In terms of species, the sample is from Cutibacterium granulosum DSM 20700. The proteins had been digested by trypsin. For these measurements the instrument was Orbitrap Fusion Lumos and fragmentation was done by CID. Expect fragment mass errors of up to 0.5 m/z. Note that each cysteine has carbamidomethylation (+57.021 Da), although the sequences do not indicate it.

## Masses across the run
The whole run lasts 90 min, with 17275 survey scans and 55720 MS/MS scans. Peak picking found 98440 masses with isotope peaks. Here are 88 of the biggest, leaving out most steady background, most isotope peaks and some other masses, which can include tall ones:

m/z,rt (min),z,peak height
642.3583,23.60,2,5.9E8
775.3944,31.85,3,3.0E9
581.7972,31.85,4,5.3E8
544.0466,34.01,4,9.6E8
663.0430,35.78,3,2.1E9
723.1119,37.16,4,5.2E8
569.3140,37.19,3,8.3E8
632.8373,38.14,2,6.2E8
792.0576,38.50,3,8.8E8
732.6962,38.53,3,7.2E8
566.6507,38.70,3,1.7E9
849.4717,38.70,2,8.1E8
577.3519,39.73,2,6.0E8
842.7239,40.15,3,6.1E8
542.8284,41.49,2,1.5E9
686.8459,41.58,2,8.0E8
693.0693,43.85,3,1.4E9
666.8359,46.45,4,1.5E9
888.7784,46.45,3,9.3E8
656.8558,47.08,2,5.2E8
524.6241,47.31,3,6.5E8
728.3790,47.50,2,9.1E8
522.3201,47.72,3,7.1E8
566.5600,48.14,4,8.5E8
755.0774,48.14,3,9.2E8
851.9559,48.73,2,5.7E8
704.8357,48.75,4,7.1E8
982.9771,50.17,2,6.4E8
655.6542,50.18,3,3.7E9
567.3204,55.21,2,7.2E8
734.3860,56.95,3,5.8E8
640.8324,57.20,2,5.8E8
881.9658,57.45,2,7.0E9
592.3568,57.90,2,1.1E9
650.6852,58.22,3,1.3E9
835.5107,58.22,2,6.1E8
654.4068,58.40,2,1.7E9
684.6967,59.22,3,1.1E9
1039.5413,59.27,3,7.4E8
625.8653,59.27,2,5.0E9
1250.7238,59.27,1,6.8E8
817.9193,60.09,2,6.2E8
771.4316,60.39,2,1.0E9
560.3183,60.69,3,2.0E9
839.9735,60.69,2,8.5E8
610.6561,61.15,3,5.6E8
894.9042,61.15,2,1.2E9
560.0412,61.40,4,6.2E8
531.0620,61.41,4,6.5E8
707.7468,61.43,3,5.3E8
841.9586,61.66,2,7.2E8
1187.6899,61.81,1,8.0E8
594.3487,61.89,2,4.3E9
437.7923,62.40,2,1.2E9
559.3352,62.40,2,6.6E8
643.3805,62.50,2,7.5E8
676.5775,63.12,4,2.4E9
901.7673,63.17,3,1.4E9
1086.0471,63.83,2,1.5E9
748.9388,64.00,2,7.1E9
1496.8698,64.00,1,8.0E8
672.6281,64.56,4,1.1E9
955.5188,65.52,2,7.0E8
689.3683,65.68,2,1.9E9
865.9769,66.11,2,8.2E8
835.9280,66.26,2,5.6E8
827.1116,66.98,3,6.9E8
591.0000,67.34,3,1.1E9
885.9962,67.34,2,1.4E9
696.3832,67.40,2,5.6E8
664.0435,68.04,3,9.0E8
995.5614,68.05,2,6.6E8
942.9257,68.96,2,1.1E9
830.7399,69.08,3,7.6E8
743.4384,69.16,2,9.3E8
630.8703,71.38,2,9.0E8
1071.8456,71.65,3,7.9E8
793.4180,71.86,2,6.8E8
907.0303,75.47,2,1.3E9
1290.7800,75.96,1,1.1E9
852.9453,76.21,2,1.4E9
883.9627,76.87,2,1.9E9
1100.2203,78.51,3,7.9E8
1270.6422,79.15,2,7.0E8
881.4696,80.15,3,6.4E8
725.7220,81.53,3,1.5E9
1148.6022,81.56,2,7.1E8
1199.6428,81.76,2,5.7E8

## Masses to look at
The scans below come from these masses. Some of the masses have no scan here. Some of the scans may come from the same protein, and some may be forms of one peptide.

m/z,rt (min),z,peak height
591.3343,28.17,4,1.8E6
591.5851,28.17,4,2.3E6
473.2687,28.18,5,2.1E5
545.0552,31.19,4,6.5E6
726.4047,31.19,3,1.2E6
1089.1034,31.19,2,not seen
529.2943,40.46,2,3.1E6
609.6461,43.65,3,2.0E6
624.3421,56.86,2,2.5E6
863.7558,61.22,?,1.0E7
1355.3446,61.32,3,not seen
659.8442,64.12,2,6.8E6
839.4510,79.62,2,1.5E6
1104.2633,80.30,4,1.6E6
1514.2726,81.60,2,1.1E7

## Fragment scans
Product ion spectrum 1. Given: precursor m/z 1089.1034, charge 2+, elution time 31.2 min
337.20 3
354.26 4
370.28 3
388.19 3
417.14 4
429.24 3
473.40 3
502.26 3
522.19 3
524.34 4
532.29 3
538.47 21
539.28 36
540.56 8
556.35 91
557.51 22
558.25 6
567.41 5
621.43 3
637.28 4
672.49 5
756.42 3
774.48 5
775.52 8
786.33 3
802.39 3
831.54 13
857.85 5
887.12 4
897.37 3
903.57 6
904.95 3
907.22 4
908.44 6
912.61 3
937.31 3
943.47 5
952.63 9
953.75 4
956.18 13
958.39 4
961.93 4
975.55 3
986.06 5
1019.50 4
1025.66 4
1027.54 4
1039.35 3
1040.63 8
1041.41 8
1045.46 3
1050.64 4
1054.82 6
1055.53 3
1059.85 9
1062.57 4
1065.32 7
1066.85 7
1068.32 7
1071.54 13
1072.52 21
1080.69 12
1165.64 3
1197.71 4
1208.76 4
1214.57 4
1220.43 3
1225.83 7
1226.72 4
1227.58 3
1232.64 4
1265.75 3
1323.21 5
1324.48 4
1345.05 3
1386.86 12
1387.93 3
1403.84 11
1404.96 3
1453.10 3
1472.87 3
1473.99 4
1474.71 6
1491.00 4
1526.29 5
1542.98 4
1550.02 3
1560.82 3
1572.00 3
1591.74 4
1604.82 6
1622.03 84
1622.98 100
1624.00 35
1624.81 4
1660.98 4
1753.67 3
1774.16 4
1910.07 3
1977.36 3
Annotation: y3-NH3 (354.26); b3-H2O (370.28); b3 (388.19); a4 (473.40); y5-H2O (538.47); y5-NH3 (539.28); y5 (556.35); y5 M+1 (557.51); b7-H2O (756.42); b7 (774.48); y9 or b9-H2O (952.63); b11-NH3 (1208.76); b11 (1225.83); b11 M+1 (1226.72); y13-NH3 (1386.86); y13-NH3 M+1 (1387.93); y13 (1403.84); y13 M+1 (1404.96); b15 (1622.03); b15 M+1 (1622.98); y18-NH3 (1910.07)
Match: LHHIGSEPVRVPLADQGPVR 90%
From: Trehalose phosphorylase (H641_01868, U1GMM3)

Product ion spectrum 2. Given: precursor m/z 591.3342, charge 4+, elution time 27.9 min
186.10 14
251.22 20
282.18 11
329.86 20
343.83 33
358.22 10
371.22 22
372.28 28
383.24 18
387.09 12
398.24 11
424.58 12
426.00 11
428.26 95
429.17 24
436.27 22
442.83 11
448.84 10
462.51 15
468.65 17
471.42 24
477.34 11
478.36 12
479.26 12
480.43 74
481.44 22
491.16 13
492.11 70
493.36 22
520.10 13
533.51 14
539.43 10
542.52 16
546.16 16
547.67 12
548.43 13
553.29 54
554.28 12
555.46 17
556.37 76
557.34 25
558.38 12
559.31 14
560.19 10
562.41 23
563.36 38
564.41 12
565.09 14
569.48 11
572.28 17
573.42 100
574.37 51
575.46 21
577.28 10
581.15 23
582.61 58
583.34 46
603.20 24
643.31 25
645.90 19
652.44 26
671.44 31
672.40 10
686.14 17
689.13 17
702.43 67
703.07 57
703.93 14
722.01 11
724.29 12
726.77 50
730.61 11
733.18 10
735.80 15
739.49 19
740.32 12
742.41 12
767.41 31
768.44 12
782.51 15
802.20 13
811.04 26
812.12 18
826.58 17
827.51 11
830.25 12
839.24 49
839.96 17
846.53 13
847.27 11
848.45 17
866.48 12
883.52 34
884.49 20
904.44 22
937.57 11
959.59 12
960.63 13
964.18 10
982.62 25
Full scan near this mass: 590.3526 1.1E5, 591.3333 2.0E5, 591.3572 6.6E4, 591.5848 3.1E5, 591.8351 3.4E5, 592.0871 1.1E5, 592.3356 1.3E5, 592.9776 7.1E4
Relative to scan 1, this peptide measures about 185.12 Da heavier. The peaks in common include scan 1's y5. Shifted by that mass: that scan's b3 to 573.42 (b5 here), b7 to 959.59 (b9 here).
Annotation: b2 (186.10); b6^2 (343.83); y3 (371.22); y4 (428.26); y4 M+1 (429.17); b4 (436.27); b9^2 (480.43); y5 (556.37); y5 M+1 (557.34); b5 (573.42); b5 M+1 (574.37); y6 (671.44); y6 M+1 (672.40); y13^2 (702.43); y20^3 (726.77); y7 (742.41); y14^2 (767.41); y16^2 (839.24); b16^2 (846.53); b9 (959.59); y18^2 (964.18)
Match: GKLHHIGSEPVRVPLADQGPVR 99%
From: Trehalose phosphorylase (H641_01868, U1GMM3)

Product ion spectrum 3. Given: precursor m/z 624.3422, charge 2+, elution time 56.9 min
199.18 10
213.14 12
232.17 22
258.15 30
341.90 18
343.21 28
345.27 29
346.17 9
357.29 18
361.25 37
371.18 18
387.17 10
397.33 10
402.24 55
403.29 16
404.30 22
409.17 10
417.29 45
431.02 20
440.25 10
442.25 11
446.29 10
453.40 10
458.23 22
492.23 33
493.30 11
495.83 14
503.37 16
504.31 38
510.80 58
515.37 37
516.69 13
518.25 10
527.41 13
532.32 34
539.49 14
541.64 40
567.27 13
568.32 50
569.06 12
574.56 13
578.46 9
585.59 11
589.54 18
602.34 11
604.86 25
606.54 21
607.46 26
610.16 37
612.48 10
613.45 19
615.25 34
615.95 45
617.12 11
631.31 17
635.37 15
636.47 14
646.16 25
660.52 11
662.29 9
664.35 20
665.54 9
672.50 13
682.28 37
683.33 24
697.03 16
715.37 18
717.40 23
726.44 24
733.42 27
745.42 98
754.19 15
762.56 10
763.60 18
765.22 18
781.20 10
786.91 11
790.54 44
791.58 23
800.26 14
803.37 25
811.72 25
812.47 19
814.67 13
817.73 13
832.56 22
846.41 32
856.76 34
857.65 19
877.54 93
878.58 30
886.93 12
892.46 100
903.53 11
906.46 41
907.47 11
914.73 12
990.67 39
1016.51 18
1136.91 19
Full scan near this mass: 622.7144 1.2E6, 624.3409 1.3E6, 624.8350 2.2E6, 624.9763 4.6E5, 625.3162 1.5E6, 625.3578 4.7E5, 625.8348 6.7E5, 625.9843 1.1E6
Annotation: y2 (232.17); b3 (258.15); y3 (345.27); b4 (371.18); y4 (402.24); y4 M+1 (403.29); b5-H2O (440.25); b5 (458.23); y10^2 (495.83); y5 or b6 (515.37); b7 (602.34); precursor-H2O^2 (615.25); b8-H2O (715.37); y7 or b8 (733.42); y8 (790.54); y8 M+1 (791.58); b9 (846.41); y9 (877.54); y9 M+1 (878.58); b10 (903.53); y10 (990.67); b11 (1016.51)
Match: SGIISGSMLGLGR 99%
From: Phosphate transport system permease protein (H641_05465, U1EYH3)

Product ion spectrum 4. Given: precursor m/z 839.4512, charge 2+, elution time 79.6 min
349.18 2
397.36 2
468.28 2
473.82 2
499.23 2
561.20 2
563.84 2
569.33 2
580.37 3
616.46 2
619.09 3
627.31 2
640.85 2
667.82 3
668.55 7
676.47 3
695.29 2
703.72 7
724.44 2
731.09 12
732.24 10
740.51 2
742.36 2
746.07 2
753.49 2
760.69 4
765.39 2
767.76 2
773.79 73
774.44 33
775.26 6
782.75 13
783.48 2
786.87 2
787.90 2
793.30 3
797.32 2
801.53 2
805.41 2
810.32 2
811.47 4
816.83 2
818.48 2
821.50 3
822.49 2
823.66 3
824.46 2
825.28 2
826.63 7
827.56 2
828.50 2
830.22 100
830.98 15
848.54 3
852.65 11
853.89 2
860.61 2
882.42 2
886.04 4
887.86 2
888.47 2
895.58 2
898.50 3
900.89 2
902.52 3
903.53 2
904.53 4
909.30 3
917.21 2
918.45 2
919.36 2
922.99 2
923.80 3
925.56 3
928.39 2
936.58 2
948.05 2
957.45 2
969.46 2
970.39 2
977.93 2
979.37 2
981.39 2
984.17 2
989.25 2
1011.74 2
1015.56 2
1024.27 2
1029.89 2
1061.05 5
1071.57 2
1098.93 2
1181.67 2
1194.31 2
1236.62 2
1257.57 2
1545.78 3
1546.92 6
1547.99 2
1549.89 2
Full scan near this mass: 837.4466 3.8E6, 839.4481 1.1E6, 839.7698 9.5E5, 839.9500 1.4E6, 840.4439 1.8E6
Annotation: no ion series assigned
Match: no peptide assigned

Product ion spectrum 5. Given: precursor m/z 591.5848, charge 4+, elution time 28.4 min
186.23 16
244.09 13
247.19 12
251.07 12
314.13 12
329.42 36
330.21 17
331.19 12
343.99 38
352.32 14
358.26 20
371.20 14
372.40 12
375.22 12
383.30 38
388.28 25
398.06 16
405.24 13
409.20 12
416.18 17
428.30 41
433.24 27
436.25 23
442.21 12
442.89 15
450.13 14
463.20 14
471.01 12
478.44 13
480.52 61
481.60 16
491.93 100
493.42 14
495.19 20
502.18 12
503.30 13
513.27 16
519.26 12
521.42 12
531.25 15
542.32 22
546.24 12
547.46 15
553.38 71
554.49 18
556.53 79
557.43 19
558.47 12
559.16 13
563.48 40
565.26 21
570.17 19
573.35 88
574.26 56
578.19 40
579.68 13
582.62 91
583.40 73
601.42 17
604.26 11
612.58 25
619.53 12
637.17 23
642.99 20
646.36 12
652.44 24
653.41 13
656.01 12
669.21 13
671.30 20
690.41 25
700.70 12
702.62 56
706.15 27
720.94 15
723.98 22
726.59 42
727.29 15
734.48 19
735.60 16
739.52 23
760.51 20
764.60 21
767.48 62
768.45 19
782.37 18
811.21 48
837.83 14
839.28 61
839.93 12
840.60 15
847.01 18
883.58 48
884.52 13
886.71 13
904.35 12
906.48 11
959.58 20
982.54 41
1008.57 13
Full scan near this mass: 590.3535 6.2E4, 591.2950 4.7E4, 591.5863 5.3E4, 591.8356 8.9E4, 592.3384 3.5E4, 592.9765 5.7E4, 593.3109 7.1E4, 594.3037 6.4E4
Annotation: b2 or y3^2 (186.23); b6^2 (343.99); y3 (371.20); y4 (428.30); b4 (436.25); b9^2 (480.52); y5 (556.53); y5 M+1 (557.43); b5 (573.35); b11^2 (578.19); y6 (671.30); y13^2 (702.62); b13^2 (706.15); y20^3 (726.59); b15^2 (811.21); y16^2 (839.28); b17^2 (904.35); b9 (959.58)
Match: GKLHHIGSEPVRVPLADQGPVR via the M+1 peak 99%
From: Trehalose phosphorylase (H641_01868, U1GMM3)

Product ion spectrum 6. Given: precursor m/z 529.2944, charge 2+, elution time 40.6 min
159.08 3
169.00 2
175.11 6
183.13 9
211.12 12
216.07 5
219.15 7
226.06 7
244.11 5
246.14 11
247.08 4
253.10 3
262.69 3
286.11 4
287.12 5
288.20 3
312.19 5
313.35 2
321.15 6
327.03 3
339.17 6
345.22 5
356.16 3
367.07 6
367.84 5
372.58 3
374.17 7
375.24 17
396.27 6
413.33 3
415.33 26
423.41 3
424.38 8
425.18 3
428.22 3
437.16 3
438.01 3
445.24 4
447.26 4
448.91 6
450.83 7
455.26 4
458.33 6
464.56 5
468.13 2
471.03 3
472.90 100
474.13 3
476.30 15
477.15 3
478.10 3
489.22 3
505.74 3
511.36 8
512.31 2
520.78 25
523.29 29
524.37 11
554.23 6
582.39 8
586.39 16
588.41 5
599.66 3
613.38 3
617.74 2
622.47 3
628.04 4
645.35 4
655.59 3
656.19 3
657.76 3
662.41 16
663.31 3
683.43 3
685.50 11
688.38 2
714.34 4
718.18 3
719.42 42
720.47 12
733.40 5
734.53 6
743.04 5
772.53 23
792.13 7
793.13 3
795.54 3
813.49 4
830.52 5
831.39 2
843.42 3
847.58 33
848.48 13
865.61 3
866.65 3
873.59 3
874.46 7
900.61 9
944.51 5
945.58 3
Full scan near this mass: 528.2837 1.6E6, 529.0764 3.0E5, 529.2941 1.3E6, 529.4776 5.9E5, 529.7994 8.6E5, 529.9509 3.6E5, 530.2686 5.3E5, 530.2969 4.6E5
Annotation: W immonium (159.08); y1 (175.11); a2 (183.13); b2 (211.12); b3-H2O (321.15); b3 (339.17); y3 (375.24); b4 (396.27); y7-H2O^2 (415.33); y4-H2O (458.33); y8^2 (472.90); y4 (476.30); y4 M+1 (477.15); b5 (582.39); y5-NH3 (645.35); y5 (662.41); y5 M+1 (663.31); b6 (683.43); y6 (719.42); y6 M+1 (720.47); y7 (847.58); y7 M+1 (848.48); y8 (944.51); y8 M+1 (945.58)
Match: LPQGWTSIR 99%
From: Trehalose phosphorylase (H641_01868, U1GMM3)

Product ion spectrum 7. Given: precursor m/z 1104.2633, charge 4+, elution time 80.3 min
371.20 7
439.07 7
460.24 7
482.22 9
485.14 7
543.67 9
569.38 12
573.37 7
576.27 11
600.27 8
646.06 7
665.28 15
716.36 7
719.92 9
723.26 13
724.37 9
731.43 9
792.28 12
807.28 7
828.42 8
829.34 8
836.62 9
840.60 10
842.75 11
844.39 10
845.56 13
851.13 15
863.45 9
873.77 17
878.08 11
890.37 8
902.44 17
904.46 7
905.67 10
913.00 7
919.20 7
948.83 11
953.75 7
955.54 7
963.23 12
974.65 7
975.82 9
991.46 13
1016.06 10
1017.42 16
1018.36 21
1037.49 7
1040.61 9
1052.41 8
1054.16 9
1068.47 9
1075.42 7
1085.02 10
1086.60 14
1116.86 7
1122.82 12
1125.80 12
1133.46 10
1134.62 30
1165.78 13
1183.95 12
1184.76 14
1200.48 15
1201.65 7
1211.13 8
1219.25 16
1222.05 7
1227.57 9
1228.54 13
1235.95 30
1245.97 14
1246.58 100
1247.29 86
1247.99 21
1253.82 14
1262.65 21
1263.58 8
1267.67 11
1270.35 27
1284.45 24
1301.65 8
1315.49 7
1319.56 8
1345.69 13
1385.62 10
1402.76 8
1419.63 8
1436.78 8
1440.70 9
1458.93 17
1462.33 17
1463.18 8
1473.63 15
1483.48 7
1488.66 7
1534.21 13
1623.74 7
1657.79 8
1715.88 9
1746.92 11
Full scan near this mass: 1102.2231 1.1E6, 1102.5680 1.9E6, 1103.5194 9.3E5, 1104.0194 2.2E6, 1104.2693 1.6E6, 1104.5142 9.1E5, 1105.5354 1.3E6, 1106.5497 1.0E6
Annotation: y3 (485.14); b5 (576.27); y4 (600.27); y5 (731.43); y23^3 or y14^2 (842.75); b7 (902.44); y17^2 (991.46); b8 (1017.42); y20^2 (1134.62); y21^2 (1183.95); b10 (1227.57); y24^2 (1319.56); y11 (1385.62); b30-H2O^2 or y29-H2O^2 (1534.21)
Match: LADFEYYDPITTGDSSLSAVAQSIIAAEVGHQ[Deamidated]EMAMDYFR via the M+1 peak 85%; something else 15%
From: Trehalose phosphorylase (H641_01868, U1GMM3)

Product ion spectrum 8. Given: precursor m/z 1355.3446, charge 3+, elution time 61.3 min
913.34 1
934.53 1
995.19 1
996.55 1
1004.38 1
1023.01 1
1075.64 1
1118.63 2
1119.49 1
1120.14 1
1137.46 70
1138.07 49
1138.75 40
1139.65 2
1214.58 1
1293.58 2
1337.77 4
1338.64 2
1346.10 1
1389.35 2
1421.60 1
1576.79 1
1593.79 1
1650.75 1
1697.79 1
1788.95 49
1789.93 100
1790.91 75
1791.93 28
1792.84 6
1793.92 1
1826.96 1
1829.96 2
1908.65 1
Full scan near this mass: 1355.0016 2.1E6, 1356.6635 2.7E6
Annotation: no ion series assigned
Match: not identified

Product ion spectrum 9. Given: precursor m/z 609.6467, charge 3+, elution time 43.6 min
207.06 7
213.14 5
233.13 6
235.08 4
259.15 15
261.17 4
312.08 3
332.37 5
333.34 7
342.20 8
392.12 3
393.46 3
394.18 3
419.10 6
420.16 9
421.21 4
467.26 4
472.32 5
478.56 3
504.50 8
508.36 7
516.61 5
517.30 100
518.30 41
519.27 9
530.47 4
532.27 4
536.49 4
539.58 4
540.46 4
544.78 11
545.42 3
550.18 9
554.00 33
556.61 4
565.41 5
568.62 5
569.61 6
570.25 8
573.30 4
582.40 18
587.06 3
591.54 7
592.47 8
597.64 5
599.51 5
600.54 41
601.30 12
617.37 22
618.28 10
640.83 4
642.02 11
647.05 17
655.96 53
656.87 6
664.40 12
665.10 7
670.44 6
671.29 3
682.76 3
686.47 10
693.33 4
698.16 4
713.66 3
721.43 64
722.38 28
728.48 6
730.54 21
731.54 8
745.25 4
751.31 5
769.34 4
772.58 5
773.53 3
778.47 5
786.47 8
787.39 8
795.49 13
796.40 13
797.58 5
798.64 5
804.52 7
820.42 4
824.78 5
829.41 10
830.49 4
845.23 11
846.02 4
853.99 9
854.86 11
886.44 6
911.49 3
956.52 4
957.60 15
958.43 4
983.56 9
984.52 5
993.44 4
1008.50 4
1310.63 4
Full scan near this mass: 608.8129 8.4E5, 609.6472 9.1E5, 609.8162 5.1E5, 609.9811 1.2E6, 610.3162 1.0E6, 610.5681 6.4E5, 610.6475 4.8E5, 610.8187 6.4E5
Annotation: b2 (213.14); y5^2 (259.15); y3 (333.34); y4 (420.16); b9^2 (504.50); y5 (517.30); y5 M+1 (518.30); b10-H2O^2 (544.78); b10^2 (554.00); b11^2 (582.40); b6-H2O (617.37); b6-H2O M+1 (618.28); b12^2 (655.96); y6 (664.40); y7 (721.43); y7 M+1 (722.38); b7 (795.49); y8 (820.42); b12 (1310.63)
Match: LVIHATCPDVGFPSASR 99%
From: N-acetylmuramoyl-L-alanine amidase (H641_08155, U1GEZ9)

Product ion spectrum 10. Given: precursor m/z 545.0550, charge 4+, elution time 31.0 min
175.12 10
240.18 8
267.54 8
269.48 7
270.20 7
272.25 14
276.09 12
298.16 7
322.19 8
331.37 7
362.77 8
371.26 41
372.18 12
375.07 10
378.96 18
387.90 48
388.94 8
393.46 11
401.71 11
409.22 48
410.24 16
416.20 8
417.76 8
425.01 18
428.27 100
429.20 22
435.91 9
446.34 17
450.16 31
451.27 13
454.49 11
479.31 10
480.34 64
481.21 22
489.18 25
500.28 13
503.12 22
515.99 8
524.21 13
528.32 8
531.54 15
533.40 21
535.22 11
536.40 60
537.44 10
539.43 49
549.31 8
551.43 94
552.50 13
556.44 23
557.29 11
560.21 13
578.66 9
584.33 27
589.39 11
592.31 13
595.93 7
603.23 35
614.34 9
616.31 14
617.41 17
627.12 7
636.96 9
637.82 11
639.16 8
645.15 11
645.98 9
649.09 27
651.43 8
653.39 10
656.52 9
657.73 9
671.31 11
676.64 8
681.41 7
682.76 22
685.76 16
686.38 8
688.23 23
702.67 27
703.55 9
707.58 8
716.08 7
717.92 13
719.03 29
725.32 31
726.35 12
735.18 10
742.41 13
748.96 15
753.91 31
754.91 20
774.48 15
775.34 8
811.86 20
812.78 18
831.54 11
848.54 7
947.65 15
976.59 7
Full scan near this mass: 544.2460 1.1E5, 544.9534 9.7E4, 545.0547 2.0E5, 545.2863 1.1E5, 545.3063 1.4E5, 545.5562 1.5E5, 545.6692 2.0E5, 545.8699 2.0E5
Compared with scan 2, the neutral mass is about 185.12 Da lighter. Shared peaks include scan 2's y3, y4, y5, y6, y7 and y13^2. Shifted by that mass, divided by the ion's charge: that scan's b9 to 774.48 (b7 here), b9^2 to 387.90 (b7^2 here), b16^2 to 753.91 (b14^2 here).
Annotation: y1 (175.12); y3 (371.26); y3 M+1 (372.18); b7^2 (387.90); b11^3 (409.22); y4 (428.27); y4 M+1 (429.20); y5 (556.44); y5 M+1 (557.29); b17^3 (603.23); y6 (671.31); y13^2 (702.67); y7 (742.41); b14^2 (753.91); b7 (774.48); b7 M+1 (775.34)
Match: LHHIGSEPVRVPLADQGPVR 99%
From: Trehalose phosphorylase (H641_01868, U1GMM3)

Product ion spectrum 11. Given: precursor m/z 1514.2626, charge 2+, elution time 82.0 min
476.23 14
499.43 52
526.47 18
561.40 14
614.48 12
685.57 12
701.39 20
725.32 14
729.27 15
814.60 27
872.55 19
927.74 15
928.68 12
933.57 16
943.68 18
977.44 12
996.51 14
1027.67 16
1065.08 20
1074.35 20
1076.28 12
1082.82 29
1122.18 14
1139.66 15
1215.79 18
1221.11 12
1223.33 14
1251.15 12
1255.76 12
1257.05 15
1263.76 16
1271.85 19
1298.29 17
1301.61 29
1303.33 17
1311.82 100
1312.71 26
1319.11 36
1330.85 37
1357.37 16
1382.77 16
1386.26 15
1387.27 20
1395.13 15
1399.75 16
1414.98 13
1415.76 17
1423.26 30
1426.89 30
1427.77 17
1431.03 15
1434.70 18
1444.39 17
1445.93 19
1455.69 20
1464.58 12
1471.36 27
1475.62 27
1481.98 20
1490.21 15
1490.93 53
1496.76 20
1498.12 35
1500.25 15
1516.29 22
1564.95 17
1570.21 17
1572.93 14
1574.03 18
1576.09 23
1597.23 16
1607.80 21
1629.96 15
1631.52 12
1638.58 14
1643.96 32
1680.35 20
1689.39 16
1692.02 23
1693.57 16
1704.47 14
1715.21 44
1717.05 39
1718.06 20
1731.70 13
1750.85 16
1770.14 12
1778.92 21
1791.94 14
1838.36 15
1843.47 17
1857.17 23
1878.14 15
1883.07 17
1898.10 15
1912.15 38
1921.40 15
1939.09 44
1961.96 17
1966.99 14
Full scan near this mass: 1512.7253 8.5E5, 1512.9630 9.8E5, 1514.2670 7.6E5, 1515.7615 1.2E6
Annotation: no ion series assigned
Match: no reliable match

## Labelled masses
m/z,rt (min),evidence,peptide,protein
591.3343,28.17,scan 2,GKLHHIGSEPVRVPLADQGPVR,Trehalose phosphorylase (U1GMM3)
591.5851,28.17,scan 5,GKLHHIGSEPVRVPLADQGPVR via the M+1 peak,Trehalose phosphorylase (U1GMM3)
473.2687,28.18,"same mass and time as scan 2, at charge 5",GKLHHIGSEPVRVPLADQGPVR,Trehalose phosphorylase (U1GMM3)
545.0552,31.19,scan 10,LHHIGSEPVRVPLADQGPVR,Trehalose phosphorylase (U1GMM3)
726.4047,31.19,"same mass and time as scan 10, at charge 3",LHHIGSEPVRVPLADQGPVR,Trehalose phosphorylase (U1GMM3)
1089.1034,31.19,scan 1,LHHIGSEPVRVPLADQGPVR,Trehalose phosphorylase (U1GMM3)
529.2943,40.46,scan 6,LPQGWTSIR,Trehalose phosphorylase (U1GMM3)
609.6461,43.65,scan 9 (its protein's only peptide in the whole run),LVIHATCPDVGFPSASR,N-acetylmuramoyl-L-alanine amidase (U1GEZ9) (rests on one peptide)
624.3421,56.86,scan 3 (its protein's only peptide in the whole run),SGIISGSMLGLGR,Phosphate transport system permease protein (U1EYH3) (rests on one peptide)
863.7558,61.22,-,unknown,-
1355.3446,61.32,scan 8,unknown,-
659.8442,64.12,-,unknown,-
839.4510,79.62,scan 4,unknown,-
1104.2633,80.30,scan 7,LADFEYYDPITTGDSSLSAVAQSIIAAEVGHQ[Deamidated]EMAMDYFR via the M+1 peak,Trehalose phosphorylase (U1GMM3)
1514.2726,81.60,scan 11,unknown,-

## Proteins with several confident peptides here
- Scans 1, 2, 5, 6, 7 and 10: 4 peptides of Trehalose phosphorylase (H641_01868, U1GMM3). These scans cover residues 640-679, 729-737 and 772-793 of its 834 residues.